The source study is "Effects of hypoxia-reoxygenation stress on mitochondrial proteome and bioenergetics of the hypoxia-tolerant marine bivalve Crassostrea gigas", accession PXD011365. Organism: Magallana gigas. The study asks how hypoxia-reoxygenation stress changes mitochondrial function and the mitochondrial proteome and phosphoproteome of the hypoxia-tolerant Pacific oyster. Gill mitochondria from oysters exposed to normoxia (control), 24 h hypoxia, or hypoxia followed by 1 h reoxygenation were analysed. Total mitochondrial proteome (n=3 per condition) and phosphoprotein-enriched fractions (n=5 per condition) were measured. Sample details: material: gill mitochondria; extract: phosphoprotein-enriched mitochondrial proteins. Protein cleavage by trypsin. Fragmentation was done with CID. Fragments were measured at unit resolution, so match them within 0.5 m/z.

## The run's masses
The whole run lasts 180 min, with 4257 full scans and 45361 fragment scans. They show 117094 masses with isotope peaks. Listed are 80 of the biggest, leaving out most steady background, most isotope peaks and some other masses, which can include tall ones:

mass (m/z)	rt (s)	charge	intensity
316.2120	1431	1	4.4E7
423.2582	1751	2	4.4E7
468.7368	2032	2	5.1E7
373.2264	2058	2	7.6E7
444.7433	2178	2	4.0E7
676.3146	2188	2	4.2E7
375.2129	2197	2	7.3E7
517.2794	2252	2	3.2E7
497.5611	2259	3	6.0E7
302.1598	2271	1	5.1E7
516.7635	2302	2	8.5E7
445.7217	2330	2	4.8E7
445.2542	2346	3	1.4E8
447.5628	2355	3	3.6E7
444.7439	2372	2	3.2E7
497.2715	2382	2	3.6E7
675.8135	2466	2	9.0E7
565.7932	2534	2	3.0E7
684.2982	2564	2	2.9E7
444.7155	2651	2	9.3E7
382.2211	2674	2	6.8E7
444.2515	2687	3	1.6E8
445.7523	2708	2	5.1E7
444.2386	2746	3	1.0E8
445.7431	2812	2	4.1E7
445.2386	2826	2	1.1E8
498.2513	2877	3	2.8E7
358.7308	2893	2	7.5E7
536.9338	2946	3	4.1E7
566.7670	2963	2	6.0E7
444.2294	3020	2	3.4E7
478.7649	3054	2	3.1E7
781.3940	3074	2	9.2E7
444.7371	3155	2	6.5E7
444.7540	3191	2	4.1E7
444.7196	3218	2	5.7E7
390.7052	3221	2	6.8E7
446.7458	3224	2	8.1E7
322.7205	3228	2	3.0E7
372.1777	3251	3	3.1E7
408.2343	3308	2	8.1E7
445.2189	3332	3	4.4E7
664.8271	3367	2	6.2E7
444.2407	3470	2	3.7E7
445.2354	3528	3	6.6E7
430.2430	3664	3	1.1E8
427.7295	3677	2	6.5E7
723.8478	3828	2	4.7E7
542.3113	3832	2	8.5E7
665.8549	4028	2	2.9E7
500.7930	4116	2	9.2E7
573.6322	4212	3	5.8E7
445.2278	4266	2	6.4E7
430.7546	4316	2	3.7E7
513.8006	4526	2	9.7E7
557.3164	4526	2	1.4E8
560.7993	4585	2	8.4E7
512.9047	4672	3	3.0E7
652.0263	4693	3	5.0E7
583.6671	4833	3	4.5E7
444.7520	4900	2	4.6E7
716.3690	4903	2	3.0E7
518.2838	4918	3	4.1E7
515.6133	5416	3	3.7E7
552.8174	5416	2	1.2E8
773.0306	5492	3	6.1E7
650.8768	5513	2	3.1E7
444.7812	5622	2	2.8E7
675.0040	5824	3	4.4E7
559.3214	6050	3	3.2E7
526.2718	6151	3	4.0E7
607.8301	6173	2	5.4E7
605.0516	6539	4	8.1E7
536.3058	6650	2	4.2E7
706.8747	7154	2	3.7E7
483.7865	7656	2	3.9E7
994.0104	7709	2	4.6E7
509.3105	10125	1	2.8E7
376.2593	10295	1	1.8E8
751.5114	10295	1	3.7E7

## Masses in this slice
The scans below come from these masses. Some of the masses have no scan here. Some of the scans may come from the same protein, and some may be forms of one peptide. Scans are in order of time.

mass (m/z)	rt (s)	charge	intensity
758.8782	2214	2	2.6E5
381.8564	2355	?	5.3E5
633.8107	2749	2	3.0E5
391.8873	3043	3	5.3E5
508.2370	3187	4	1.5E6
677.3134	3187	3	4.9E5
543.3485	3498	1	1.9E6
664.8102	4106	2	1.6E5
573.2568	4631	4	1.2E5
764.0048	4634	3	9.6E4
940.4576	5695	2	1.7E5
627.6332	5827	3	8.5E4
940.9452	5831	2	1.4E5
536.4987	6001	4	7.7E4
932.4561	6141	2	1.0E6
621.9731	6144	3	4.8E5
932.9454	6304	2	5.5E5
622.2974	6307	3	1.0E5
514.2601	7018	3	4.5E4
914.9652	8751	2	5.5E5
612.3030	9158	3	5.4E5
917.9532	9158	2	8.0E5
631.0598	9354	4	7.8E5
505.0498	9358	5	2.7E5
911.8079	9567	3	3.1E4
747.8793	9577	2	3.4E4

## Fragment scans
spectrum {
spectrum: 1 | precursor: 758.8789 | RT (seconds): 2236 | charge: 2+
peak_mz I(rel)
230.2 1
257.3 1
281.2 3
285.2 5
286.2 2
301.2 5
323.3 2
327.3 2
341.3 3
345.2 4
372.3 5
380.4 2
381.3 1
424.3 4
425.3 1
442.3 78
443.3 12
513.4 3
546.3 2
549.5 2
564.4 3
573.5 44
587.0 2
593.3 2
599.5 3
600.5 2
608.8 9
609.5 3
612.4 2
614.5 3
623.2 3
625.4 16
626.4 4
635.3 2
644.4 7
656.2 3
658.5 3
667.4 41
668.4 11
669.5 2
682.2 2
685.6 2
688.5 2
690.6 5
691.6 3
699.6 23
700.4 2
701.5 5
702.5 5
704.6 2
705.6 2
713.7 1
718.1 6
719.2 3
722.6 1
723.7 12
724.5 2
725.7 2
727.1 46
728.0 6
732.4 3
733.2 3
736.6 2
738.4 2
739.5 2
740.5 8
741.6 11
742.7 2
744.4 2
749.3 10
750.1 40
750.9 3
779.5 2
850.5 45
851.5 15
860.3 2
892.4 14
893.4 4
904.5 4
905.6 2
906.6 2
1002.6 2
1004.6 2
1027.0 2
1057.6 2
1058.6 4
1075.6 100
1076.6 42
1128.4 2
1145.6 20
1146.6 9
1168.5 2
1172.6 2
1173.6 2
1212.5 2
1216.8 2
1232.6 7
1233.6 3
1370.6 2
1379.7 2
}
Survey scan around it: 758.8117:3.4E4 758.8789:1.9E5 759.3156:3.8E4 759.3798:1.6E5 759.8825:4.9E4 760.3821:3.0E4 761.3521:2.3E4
Possible peptides: {"DNAAPRPGAPGAPPQT": "secure"}
Peak labels:
mz,ion
345.2,y3+
442.3,y4+
513.4,y5+
667.4,y7+
738.4,y8+
892.4,y10+
1145.6,y12+
573.5,y12++
1216.8,y13+
608.8,y13++
644.4,y14++
701.5,y15++
301.2,b3+
372.3,b4+
625.4,b6+
850.5,b9+
1004.6,b11+
1075.6,b12+
1172.6,b13+
699.6,b15++
424.3,y4-H2O+
1058.6,b12-NH3+
750.1,precursor-H2O++
443.3,y4+ isotope
626.4,b6+ isotope
668.4,y7+ isotope
851.5,b9+ isotope
893.4,y10+ isotope
1076.6,b12+ isotope
1146.6,y12+ isotope
1173.6,b13+ isotope

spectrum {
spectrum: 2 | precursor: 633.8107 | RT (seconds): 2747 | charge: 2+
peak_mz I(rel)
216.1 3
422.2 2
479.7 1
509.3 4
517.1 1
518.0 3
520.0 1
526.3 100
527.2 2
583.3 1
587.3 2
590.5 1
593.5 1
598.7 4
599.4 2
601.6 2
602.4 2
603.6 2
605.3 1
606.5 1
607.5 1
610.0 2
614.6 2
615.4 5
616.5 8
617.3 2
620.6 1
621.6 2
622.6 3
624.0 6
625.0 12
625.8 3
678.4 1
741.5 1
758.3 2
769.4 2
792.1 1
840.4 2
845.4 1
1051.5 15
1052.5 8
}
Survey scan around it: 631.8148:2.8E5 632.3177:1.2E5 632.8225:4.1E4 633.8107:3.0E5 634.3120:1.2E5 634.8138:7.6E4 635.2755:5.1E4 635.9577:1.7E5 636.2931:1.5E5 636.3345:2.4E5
Possible peptides: {"TNPNAM(+15.99)LSFQK": "secure"}
Peak labels:
mz,ion
422.2,y3+
509.3,y4+
1051.5,y9+
526.3,y9++
216.1,b2+
845.4,b8+
625.0,precursor-H2O++
1052.5,y9+ isotope

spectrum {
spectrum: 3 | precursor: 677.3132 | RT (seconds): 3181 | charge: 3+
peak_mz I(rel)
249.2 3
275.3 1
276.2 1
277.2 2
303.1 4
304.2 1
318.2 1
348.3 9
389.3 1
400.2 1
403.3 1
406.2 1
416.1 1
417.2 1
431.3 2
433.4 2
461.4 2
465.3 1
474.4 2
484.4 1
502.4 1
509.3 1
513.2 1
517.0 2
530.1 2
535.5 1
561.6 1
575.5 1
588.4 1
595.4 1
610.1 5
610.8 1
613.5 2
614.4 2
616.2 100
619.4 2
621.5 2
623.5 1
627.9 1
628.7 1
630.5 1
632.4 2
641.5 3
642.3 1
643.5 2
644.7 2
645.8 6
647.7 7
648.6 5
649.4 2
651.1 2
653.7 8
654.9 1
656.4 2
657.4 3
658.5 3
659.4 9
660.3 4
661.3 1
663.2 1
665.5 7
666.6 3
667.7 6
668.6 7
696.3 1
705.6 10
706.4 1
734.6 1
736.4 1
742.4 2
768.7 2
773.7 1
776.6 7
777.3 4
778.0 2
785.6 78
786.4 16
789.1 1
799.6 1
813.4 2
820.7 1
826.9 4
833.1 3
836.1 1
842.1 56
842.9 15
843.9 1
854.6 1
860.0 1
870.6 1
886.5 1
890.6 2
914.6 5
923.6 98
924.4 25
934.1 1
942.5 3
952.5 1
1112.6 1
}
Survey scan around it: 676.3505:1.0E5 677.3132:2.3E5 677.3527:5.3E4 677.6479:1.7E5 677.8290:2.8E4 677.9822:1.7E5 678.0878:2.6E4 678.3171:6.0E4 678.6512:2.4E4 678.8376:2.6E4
Possible peptides: {"ALYIC(+57.02)DGSHAEAEEVTHK": "secure"}
Peak labels:
mz,ion
742.4,y6+
813.4,y7+
619.4,y11++
705.6,y13++
785.6,y14++
842.1,y15++
923.6,y16++
616.2,y16+++
348.3,b3+
621.5,b5+

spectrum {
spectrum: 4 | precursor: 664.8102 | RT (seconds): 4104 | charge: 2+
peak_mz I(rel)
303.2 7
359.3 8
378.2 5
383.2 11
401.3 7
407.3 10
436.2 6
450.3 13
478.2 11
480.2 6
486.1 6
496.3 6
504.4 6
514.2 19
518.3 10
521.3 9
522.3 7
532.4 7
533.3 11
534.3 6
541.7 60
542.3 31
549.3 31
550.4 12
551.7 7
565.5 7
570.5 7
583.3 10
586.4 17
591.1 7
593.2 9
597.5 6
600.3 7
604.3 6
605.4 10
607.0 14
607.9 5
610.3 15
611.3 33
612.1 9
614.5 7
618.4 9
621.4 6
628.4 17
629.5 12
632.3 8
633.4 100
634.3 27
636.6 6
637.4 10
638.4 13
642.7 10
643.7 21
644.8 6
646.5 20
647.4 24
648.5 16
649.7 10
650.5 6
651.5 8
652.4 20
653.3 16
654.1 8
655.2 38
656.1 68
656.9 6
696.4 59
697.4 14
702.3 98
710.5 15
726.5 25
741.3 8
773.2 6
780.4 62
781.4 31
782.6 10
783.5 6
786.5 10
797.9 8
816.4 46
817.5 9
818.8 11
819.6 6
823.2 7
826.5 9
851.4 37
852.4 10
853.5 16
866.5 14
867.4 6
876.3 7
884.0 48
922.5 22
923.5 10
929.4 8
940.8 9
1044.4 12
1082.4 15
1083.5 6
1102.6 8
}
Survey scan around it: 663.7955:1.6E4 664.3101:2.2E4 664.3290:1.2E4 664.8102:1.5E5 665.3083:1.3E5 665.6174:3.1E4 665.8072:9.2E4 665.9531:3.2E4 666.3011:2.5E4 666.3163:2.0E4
Possible peptides: {"FVC(+57.02)AAFPSAC(+71.04)GK": "favoured"}
Peak labels:
mz,ion
378.2,y3+
633.4,y6+
780.4,y7+
851.4,y8+
922.5,y9+
1082.4,y10+
541.7,y10++
407.3,b3+
478.2,b4+
549.3,b5+
696.4,b6+
518.3,y5-H2O+
450.3,a4+
521.3,a5+
656.1,precursor-H2O++
550.4,b5+ isotope
634.3,y6+ isotope
697.4,b6+ isotope
781.4,y7+ isotope
852.4,y8+ isotope
923.5,y9+ isotope
1083.5,y10+ isotope

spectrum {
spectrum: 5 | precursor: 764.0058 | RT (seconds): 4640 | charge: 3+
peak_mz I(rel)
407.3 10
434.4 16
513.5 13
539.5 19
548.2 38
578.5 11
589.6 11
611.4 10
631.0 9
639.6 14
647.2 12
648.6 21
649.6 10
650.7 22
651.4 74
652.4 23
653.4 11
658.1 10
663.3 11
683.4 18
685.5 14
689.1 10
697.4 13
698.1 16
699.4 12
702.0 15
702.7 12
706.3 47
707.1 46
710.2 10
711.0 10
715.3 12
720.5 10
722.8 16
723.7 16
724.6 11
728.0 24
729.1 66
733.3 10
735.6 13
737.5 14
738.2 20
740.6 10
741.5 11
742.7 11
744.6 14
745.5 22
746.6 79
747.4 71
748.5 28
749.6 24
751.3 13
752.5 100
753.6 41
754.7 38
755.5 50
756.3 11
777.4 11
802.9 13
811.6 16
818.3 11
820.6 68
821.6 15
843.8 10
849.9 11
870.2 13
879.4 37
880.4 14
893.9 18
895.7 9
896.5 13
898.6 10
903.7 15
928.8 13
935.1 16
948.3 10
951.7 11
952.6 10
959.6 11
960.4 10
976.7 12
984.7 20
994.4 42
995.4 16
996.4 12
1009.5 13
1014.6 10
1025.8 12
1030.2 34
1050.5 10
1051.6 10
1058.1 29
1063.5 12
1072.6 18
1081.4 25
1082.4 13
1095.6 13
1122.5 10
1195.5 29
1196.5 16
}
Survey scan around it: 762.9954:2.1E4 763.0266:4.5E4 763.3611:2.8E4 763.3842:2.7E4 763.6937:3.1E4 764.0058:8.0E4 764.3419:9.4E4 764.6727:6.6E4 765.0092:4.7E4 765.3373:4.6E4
Possible peptides: {"HTKELEEEVNSDLDGC(+57.02)MAGR": "secure"}
Peak labels:
mz,ion
651.4,y6+
879.4,y8+
994.4,y9+
1081.4,y10+
1195.5,y11+
1095.6,b9+
548.2,b9++
820.6,b14++
1030.2,b18++
434.4,b7++ or y4+
706.3,b12++ or b19+++
652.4,y6+ isotope
880.4,y8+ isotope
995.4,y9+ isotope
1082.4,y10+ isotope
1196.5,y11+ isotope

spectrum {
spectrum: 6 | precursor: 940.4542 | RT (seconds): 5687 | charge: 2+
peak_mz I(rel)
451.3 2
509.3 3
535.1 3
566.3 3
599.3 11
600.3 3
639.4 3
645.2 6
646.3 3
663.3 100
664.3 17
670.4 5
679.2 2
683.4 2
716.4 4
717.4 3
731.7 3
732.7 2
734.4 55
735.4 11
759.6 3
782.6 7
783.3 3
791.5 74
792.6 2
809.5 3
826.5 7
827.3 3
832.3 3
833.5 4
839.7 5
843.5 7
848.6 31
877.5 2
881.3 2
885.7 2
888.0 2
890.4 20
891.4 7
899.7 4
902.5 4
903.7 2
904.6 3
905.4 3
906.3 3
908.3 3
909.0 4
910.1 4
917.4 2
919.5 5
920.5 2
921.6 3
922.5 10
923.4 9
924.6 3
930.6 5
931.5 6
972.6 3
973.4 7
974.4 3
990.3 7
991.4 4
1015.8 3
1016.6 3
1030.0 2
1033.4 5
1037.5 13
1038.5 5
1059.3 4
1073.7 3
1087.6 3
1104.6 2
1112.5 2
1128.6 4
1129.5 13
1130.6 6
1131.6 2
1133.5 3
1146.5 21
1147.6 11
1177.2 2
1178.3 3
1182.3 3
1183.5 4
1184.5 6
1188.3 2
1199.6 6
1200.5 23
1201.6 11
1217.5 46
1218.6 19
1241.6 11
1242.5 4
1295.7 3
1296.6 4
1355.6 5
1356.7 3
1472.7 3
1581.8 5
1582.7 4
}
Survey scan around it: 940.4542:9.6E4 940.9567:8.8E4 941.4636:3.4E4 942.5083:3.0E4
Possible peptides: {"AINPENGFFGVAPGTNM(+15.99)K": "secure"}
Peak labels:
mz,ion
509.3,y4+
566.3,y5+
663.3,y6+
734.4,y7+
833.5,y8+
890.4,y9+
1037.5,y10+
1184.5,y11+
1241.6,y12+
1355.6,y13+
1581.8,y15+
791.5,y15++
848.6,y16++
639.4,b6+
843.5,b8+
1146.5,b11+
1217.5,b12+
1472.7,b15+
645.2,y6-H2O+
716.4,y7-H2O+
679.2,b7-NH3+
826.5,b8-NH3+
973.4,b9-NH3+
1128.6,b11-H2O+
1129.5,b11-NH3+
1199.6,b12-H2O+
1200.5,b12-NH3+
1296.6,b13-H2O+
664.3,y6+ isotope
735.4,y7+ isotope
827.3,b8-NH3+ isotope
891.4,y9+ isotope
974.4,b9-NH3+ isotope
1038.5,y10+ isotope
1130.6,b11-NH3+ isotope
1147.6,b11+ isotope
1201.6,b12-NH3+ isotope
1218.6,b12+ isotope
1242.5,y12+ isotope
1356.7,y13+ isotope
1582.7,y15+ isotope

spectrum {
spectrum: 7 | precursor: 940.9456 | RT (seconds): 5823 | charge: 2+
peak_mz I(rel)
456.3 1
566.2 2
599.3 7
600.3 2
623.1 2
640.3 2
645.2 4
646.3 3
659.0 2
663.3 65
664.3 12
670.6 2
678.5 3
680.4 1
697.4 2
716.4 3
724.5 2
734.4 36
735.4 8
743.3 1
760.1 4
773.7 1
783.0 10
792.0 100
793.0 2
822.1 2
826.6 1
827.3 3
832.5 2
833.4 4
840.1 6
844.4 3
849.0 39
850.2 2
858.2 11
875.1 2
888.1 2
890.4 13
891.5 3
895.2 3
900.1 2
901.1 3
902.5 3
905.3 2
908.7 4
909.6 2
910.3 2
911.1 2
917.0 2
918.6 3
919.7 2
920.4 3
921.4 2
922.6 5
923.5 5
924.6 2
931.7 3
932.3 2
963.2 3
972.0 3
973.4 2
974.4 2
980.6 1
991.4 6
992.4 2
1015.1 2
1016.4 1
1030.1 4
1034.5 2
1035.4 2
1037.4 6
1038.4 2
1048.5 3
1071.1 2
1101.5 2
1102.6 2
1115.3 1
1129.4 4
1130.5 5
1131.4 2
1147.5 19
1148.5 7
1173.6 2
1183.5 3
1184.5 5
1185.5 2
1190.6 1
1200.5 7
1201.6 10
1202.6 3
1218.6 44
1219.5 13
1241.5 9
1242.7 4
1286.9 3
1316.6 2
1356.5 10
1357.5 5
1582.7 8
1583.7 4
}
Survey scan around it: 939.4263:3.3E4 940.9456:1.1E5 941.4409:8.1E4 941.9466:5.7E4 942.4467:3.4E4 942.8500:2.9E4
Against scan 6, this peptide measures about 0.98 Da heavier. Shared peaks include scan 6's y7+, y8+, y9+, y10+, y11+, y12+, y15++ and y16++.
Possible peptides: {"AINPEN(+0.98)GFFGVAPGTNM(+15.99)K": "secure"}
Peak labels:
mz,ion
566.2,y5+
663.3,y6+
734.4,y7+
833.4,y8+
890.4,y9+
1037.4,y10+
1184.5,y11+
1241.5,y12+
1356.5,y13+
1582.7,y15+
792.0,y15++
849.0,y16++
640.3,b6+
844.4,b8+
991.4,b9+
1048.5,b10+
1147.5,b11+
1218.6,b12+
645.2,y6-H2O+
716.4,y7-H2O+
783.0,y15-H2O++
827.3,b8-NH3+
974.4,b9-NH3+
1129.4,b11-H2O+
1130.5,b11-NH3+
1200.5,b12-H2O+
1201.6,b12-NH3+
664.3,y6+ isotope
735.4,y7+ isotope
891.5,y9+ isotope
992.4,b9+ isotope
1038.4,y10+ isotope
1131.4,b11-NH3+ isotope
1148.5,b11+ isotope
1185.5,y11+ isotope
1202.6,b12-NH3+ isotope
1219.5,b12+ isotope
1242.7,y12+ isotope
1357.5,y13+ isotope
1583.7,y15+ isotope

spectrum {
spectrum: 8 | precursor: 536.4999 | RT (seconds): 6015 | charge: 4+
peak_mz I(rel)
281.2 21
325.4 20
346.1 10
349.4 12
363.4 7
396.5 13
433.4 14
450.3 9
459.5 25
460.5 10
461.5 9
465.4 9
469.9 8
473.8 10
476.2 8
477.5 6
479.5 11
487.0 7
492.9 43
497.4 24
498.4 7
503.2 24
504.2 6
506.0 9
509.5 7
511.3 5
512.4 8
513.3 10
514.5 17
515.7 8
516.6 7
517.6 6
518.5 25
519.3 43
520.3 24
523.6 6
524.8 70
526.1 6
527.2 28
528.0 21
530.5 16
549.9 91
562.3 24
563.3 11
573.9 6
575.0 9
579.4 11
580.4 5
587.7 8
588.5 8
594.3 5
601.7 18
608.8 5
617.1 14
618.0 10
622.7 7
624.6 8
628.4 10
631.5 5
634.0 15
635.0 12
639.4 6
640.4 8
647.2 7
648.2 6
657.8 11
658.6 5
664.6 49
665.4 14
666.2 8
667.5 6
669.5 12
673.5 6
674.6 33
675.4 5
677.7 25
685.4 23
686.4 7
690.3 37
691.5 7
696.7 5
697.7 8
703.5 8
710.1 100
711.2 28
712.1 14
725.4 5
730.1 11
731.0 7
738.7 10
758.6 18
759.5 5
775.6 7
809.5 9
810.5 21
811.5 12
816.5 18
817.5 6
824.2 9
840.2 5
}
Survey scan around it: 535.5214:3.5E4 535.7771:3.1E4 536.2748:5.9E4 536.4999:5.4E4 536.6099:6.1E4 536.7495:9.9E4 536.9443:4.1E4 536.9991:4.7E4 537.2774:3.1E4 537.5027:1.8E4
Possible peptides: {"IMHDPMAMRPFMGYNFGK": "secure"}
Peak labels:
mz,ion
465.4,y4+
628.4,y5+
685.4,y6+
816.5,y7+
674.6,y11++
710.1,y12++
775.6,y13++
824.2,y14++
549.9,y14+++
497.4,b4+
594.3,b5+
725.4,b6+
664.6,b11++
730.1,b12++
758.6,b13++
498.4,b4+ isotope
686.4,y6+ isotope
817.5,y7+ isotope

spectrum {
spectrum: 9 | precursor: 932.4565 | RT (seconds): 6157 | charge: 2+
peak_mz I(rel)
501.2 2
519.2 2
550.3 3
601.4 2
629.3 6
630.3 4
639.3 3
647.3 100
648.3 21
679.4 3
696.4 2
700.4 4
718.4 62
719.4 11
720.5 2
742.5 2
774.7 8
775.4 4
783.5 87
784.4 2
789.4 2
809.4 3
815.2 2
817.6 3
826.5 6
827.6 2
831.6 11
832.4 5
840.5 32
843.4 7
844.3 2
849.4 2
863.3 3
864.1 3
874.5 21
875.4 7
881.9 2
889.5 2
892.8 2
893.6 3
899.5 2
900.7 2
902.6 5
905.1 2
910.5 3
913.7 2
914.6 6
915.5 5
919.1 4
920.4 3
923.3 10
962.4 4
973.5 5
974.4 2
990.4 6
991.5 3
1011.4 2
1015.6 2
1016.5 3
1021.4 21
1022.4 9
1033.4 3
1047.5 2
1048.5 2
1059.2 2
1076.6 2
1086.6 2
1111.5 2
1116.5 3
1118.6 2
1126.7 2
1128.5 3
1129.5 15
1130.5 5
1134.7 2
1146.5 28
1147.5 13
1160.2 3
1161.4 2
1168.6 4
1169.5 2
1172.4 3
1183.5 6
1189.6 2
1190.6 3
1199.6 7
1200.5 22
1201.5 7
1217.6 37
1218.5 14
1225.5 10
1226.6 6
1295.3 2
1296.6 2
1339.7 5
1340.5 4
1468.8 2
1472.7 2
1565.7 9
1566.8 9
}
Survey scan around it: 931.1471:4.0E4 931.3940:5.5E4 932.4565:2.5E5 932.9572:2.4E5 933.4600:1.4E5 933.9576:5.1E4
Against scan 6, the neutral mass is about 16.00 Da lighter. The peaks in common include that scan's b6+, b8+, b11+ and b12+. Moved by the same mass: that scan's y5+ to 550.3, y6+ to 647.3, y7+ to 718.4, y9+ to 874.5, y10+ to 1021.4.
Possible peptides: {"AINPENGFFGVAPGTNMK": "secure"}
Peak labels:
mz,ion
550.3,y5+
647.3,y6+
718.4,y7+
874.5,y9+
1021.4,y10+
1168.6,y11+
1225.5,y12+
1339.7,y13+
1565.7,y15+
783.5,y15++
840.5,y16++
639.3,b6+
843.4,b8+
990.4,b9+
1047.5,b10+
1146.5,b11+
1217.6,b12+
629.3,y6-H2O+
700.4,y7-H2O+
831.6,y16-H2O++
679.4,b7-NH3+
826.5,b8-NH3+
973.5,b9-NH3+
1128.5,b11-H2O+
1129.5,b11-NH3+
1199.6,b12-H2O+
1200.5,b12-NH3+
1296.6,b13-H2O+
962.4,a9+
923.3,precursor-H2O++
648.3,y6+ isotope
719.4,y7+ isotope
827.6,b8-NH3+ isotope
844.3,b8+ isotope
875.4,y9+ isotope
974.4,b9-NH3+ isotope
991.5,b9+ isotope
1022.4,y10+ isotope
1130.5,b11-NH3+ isotope
1147.5,b11+ isotope
1169.5,y11+ isotope
1201.5,b12-NH3+ isotope
1218.5,b12+ isotope
1226.6,y12+ isotope
1340.5,y13+ isotope
1566.8,y15+ isotope

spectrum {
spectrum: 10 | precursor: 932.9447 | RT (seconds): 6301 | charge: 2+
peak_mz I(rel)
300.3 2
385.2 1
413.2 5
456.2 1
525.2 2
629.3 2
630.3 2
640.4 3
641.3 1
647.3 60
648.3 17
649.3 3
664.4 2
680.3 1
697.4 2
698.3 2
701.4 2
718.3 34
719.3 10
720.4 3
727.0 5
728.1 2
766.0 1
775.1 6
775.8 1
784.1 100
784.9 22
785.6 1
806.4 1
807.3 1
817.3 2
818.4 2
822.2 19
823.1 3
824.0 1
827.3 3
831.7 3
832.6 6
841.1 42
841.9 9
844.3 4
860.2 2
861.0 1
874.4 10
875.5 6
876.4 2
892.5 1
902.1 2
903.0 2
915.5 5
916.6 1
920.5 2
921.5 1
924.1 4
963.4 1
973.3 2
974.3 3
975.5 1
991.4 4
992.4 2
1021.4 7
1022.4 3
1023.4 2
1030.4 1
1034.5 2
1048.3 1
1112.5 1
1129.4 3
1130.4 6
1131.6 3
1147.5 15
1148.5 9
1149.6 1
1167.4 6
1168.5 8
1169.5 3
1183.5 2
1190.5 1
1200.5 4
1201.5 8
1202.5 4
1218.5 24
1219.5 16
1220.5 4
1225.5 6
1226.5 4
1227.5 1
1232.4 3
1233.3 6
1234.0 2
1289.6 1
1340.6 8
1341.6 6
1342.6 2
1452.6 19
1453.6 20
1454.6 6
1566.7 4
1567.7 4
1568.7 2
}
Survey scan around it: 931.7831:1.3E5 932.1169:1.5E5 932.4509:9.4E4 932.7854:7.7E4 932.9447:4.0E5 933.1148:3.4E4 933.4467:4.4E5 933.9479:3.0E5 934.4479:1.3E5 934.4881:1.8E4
Relative to scan 9, this peptide measures about 0.98 Da heavier. Shared peaks include that scan's y6+, y7+, y9+, y10+, y11+ and y12+.
Possible peptides: {"AINPEN(+0.98)GFFGVAPGTNMK": "secure"}
Peak labels:
mz,ion
647.3,y6+
718.3,y7+
817.3,y8+
874.4,y9+
1021.4,y10+
1168.5,y11+
1225.5,y12+
1340.6,y13+
1566.7,y15+
784.1,y15++
841.1,y16++
640.4,b6+
844.3,b8+
991.4,b9+
1147.5,b11+
1218.5,b12+
629.3,y6-H2O+
1452.6,y14-NH3+
827.3,b8-NH3+
974.3,b9-NH3+
1129.4,b11-H2O+
1130.4,b11-NH3+
1200.5,b12-H2O+
1201.5,b12-NH3+
924.1,precursor-H2O++
641.3,b6+ isotope
648.3,y6+ isotope
719.3,y7+ isotope
875.5,y9+ isotope
975.5,b9-NH3+ isotope
992.4,b9+ isotope
1022.4,y10+ isotope
1131.6,b11-NH3+ isotope
1148.5,b11+ isotope
1169.5,y11+ isotope
1202.5,b12-NH3+ isotope
1219.5,b12+ isotope
1226.5,y12+ isotope
1341.6,y13+ isotope
1453.6,y14-NH3+ isotope
1567.7,y15+ isotope

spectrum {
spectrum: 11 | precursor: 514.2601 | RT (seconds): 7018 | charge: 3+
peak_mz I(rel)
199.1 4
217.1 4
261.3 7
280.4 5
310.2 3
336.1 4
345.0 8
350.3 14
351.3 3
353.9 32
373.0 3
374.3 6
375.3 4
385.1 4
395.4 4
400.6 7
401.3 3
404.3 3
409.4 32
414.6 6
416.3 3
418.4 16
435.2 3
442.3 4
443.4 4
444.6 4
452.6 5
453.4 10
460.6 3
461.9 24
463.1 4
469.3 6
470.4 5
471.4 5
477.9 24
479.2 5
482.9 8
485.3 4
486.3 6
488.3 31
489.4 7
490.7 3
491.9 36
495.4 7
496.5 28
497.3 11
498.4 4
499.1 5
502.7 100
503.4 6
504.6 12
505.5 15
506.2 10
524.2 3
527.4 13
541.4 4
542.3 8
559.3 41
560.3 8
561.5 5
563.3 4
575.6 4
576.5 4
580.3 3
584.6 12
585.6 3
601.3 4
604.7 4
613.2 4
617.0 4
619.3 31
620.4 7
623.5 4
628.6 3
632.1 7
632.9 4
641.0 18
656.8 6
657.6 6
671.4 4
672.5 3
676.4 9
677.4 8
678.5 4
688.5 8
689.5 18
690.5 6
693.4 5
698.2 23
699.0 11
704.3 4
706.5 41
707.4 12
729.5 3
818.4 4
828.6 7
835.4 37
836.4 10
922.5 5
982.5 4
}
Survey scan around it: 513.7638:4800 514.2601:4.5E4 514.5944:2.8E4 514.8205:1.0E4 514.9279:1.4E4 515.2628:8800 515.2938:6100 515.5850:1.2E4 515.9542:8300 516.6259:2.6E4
Possible peptides: {"KDDFLSEFANLNK": "secure"}
Peak labels:
mz,ion
374.3,y3+
488.3,y4+
559.3,y5+
706.5,y6+
922.5,y8+
461.9,y8++
506.2,b4+
619.3,b5+
982.5,b8+
491.9,b8++
527.4,b9++
584.6,b10++
641.0,b11++
601.3,b5-H2O+
353.9,y6++ or b6++
409.4,b7-H2O++ or y7-H2O++
418.4,y7++ or b7++
835.4,b7+ or y7+
489.4,y4+ isotope
560.3,y5+ isotope
620.4,b5+ isotope
707.4,y6+ isotope

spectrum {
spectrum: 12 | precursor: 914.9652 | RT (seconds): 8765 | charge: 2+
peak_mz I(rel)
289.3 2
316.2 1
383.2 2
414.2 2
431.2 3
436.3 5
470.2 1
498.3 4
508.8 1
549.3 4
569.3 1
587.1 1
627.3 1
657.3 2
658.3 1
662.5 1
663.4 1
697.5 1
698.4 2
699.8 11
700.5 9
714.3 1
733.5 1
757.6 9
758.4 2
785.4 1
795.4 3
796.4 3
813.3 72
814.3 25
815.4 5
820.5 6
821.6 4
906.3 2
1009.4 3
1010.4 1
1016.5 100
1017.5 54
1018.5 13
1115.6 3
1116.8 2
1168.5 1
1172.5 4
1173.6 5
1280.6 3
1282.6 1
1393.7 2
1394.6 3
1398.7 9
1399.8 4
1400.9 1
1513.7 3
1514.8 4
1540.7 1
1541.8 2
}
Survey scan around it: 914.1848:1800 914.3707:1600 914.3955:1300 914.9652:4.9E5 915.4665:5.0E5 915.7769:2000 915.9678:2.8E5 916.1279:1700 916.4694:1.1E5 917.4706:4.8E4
Possible peptides: {"WEDPEGVPVSALIFGGR": "secure"}
Peak labels:
mz,ion
436.3,y4+
549.3,y5+
820.5,y8+
1016.5,y10+
1115.6,y11+
1172.5,y12+
1398.7,y14+
699.8,y14++
1513.7,y15+
757.6,y15++
431.2,b3+
657.3,b5+
813.3,b7+
1009.4,b9+
1280.6,b12+
1393.7,b13+
1540.7,b14+
795.4,b7-H2O+
658.3,b5+ isotope
814.3,b7+ isotope
821.6,y8+ isotope
1010.4,b9+ isotope
1017.5,y10+ isotope
1399.8,y14+ isotope
1541.8,b14+ isotope

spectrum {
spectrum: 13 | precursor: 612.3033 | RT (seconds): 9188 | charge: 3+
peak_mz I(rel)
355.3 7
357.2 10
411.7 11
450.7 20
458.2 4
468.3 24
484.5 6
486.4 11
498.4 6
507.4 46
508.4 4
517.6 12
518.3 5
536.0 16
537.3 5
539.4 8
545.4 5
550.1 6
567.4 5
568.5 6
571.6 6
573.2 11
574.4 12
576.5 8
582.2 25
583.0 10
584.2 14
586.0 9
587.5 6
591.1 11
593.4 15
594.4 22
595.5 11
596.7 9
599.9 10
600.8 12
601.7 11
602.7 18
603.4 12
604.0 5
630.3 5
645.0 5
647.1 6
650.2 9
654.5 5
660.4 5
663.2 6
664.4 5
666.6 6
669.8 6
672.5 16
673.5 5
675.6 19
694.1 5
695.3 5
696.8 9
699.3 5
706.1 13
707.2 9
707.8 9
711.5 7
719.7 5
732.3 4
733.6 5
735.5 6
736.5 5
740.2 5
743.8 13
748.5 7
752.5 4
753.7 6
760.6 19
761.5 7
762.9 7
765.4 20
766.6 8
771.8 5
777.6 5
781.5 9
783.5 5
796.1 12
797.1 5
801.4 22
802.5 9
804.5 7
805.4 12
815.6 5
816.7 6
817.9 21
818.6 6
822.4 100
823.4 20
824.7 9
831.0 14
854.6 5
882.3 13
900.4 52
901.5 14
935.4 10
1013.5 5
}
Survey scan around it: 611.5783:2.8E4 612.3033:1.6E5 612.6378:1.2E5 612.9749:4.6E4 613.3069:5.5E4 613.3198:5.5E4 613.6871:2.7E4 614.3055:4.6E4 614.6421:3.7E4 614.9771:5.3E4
Possible peptides: {"VSADIWEVLGDNDFVR": "secure"}
Peak labels:
mz,ion
765.4,y6+
822.4,y7+
411.7,y7++
935.4,y8+
582.2,y10++
675.6,y11++
486.4,b5+
801.4,b7+
900.4,b8+
450.7,b8++
1013.5,b9+
507.4,b9++
536.0,b10++
593.4,b11++
707.8,b13++
781.5,b14++
831.0,b15++
805.4,y7-NH3+
468.3,y8++ or b5-H2O+
802.5,b7+ isotope
823.4,y7+ isotope
901.5,b8+ isotope

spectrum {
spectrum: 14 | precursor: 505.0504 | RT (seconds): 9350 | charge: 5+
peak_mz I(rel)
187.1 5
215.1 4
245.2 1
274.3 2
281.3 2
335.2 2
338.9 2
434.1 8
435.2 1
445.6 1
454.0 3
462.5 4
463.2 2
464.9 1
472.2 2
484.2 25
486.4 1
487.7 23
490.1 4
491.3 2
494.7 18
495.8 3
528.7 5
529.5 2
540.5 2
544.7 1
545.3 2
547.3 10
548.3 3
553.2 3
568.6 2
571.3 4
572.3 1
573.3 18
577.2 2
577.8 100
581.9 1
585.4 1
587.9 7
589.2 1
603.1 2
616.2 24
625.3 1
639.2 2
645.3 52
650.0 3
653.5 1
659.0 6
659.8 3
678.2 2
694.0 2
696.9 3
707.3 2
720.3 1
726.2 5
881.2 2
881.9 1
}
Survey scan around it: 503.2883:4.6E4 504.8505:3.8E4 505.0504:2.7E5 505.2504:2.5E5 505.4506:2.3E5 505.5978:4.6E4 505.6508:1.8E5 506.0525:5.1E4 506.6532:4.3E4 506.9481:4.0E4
Possible peptides: {"TIMGSVSDFVVHHAHC(+57.02)PVLVC(+57.02)R": "secure"}
Peak labels:
mz,ion
434.1,y3+
547.3,y4+
528.7,y13+++
577.8,y14+++
616.2,y15+++
645.3,y16+++
678.2,y17+++
215.1,b2+
490.1,b5+
494.7,b14+++
472.2,b5-H2O+
571.3,b6-H2O+
187.1,a2+
435.2,y3+ isotope
548.3,y4+ isotope
572.3,b6-H2O+ isotope

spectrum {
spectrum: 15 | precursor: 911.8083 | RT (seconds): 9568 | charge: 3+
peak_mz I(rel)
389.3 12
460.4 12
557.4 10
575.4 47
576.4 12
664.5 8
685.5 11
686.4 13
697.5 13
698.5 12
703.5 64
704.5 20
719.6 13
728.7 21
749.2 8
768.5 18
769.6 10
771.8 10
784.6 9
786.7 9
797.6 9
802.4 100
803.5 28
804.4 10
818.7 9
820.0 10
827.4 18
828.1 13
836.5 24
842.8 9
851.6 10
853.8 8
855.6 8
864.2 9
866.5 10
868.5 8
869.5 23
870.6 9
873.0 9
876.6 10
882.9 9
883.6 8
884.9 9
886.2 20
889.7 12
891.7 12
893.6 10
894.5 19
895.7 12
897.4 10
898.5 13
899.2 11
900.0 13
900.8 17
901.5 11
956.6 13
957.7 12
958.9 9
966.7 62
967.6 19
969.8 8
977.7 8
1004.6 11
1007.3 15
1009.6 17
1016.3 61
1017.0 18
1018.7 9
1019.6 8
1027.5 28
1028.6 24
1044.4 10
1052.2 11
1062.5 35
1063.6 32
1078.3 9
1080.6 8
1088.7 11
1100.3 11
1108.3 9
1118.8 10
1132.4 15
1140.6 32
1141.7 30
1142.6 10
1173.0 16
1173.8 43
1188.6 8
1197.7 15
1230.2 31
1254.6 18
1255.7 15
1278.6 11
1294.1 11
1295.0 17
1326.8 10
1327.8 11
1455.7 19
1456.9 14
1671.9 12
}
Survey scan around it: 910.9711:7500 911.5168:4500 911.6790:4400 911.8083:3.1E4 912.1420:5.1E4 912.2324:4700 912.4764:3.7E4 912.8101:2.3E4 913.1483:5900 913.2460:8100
Possible peptides: {"ILLLDEATSALDAESEFLVQDALEK": "secure"}
Peak labels:
mz,ion
389.3,y3+
460.4,y4+
575.4,y5+
703.5,y6+
802.4,y7+
1062.5,y9+
1278.6,y11+
797.6,y14++
889.7,y16++
1197.7,y22++
697.5,b6+
768.5,b7+
869.5,b8+
1027.5,b10+
1140.6,b11+
1326.8,b13+
1455.7,b14+
728.7,b14++
771.8,b15++
1671.9,b16+
836.5,b16++
966.7,b18++
1016.3,b19++
1173.0,b22++
1294.1,b24++
898.5,y8-NH3+
576.4,y5+ isotope
769.6,b7+ isotope
803.5,y7+ isotope
870.6,b8+ isotope
1327.8,b13+ isotope

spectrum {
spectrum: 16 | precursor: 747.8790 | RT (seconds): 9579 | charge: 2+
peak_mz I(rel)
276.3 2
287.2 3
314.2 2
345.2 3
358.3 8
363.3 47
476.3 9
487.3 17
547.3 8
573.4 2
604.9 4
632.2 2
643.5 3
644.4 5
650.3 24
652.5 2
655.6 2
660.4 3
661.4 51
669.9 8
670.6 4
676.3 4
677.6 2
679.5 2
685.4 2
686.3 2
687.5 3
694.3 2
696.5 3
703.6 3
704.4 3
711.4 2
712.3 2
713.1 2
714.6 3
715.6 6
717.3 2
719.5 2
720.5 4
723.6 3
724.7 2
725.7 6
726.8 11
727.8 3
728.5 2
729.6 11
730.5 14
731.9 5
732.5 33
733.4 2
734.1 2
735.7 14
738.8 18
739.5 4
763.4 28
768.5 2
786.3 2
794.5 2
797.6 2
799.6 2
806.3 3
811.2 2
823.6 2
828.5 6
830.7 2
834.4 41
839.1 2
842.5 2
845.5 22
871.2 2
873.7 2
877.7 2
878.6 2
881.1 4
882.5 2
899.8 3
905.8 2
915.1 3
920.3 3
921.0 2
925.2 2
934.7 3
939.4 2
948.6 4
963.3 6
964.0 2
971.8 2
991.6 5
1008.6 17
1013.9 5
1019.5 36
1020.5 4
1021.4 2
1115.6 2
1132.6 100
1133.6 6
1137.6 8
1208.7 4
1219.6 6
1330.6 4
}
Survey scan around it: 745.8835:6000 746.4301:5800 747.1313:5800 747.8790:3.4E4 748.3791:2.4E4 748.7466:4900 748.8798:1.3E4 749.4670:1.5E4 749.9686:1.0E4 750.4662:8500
Possible peptides: {"(+42.01)-MLAEYIANALSEK": "secure"}
Peak labels:
mz,ion
276.3,y2+
363.3,y3+
476.3,y4+
547.3,y5+
661.4,y6+
732.5,y7+
845.5,y8+
1008.6,y9+
1137.6,y10+
1208.7,y11+
604.9,y11++
287.2,b2+
358.3,b3+
487.3,b4+
650.3,b5+
763.4,b6+
834.4,b7+
948.6,b8+
1019.5,b9+
1132.6,b10+
1219.6,b11+
345.2,y3-H2O+
643.5,y6-H2O+
644.4,y6-NH3+
828.5,y8-NH3+
632.2,b5-H2O+
1115.6,b10-NH3+
1330.6,b12-H2O+
738.8,precursor-H2O++
733.4,y7+ isotope
1020.5,b9+ isotope
1133.6,b10+ isotope

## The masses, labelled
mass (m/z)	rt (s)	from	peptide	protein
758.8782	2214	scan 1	DNAAPRPGAPGAPPQT	40S ribosomal protein S26 (A0A8W8LIQ3)
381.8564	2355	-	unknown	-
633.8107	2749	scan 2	TNPNAM(+15.99)LSFQK	phosphoenolpyruvate carboxykinase (GTP) (K1QEA6)
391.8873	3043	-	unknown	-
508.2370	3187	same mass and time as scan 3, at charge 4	ALYIC(+57.02)DGSHAEAEEVTHK	phosphoenolpyruvate carboxykinase (GTP) (K1QEA6)
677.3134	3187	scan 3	ALYIC(+57.02)DGSHAEAEEVTHK	phosphoenolpyruvate carboxykinase (GTP) (K1QEA6)
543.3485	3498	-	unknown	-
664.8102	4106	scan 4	FVC(+57.02)AAFPSAC(+71.04)GK (uncertain)	phosphoenolpyruvate carboxykinase (GTP) (K1QEA6), if the peptide is right
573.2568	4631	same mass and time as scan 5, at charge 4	HTKELEEEVNSDLDGC(+57.02)MAGR	phosphoenolpyruvate carboxykinase (GTP) (K1QEA6)
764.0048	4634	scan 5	HTKELEEEVNSDLDGC(+57.02)MAGR	phosphoenolpyruvate carboxykinase (GTP) (K1QEA6)
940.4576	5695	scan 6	AINPENGFFGVAPGTNM(+15.99)K	phosphoenolpyruvate carboxykinase (GTP) (K1QEA6)
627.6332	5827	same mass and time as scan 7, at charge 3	AINPEN(+0.98)GFFGVAPGTNM(+15.99)K	phosphoenolpyruvate carboxykinase (GTP) (K1QEA6)
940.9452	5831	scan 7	AINPEN(+0.98)GFFGVAPGTNM(+15.99)K	phosphoenolpyruvate carboxykinase (GTP) (K1QEA6)
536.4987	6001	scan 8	IMHDPMAMRPFMGYNFGK	phosphoenolpyruvate carboxykinase (GTP) (K1QEA6)
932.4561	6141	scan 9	AINPENGFFGVAPGTNMK	phosphoenolpyruvate carboxykinase (GTP) (K1QEA6)
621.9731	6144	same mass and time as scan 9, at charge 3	AINPENGFFGVAPGTNMK	phosphoenolpyruvate carboxykinase (GTP) (K1QEA6)
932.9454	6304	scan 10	AINPEN(+0.98)GFFGVAPGTNMK	phosphoenolpyruvate carboxykinase (GTP) (K1QEA6)
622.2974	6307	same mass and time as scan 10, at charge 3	AINPEN(+0.98)GFFGVAPGTNMK	phosphoenolpyruvate carboxykinase (GTP) (K1QEA6)
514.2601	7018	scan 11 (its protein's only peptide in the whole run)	KDDFLSEFANLNK	protein-tyrosine-phosphatase (A0A8W8P535) (rests on one peptide)
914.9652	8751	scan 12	WEDPEGVPVSALIFGGR	phosphoenolpyruvate carboxykinase (GTP) (K1QEA6)
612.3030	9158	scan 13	VSADIWEVLGDNDFVR	phosphoenolpyruvate carboxykinase (GTP) (K1QEA6)
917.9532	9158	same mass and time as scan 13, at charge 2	VSADIWEVLGDNDFVR	phosphoenolpyruvate carboxykinase (GTP) (K1QEA6)
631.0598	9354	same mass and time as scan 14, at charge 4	TIMGSVSDFVVHHAHC(+57.02)PVLVC(+57.02)R	UspA domain-containing protein (A0A8W8M7B3)
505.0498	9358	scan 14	TIMGSVSDFVVHHAHC(+57.02)PVLVC(+57.02)R	UspA domain-containing protein (A0A8W8M7B3)
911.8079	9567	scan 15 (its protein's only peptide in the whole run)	ILLLDEATSALDAESEFLVQDALEK	ATP-binding cassette sub-family B member 10, mitochondrial (K1PZW7) (rests on one peptide)
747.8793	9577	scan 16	(+42.01)-MLAEYIANALSEK	UspA domain-containing protein (A0A8W8M7B3)

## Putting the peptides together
- Scans 2, 3, 5, 6, 7, 8, 9, 10, 12 and 13: 7 peptides of phosphoenolpyruvate carboxykinase (GTP) (CGI_10014916, K1QEA6, Magallana gigas). These scans cover residues 51-68, 128-147, 186-201, 336-364, 431-447 and 486-503 of its 634 residues. Scan 4 may belong here too.
- Scans 14 and 16: 2 peptides of UspA domain-containing protein (A0A8W8M7B3, Magallana gigas). These scans cover residues 1-13 and 132-153 of its 157 residues.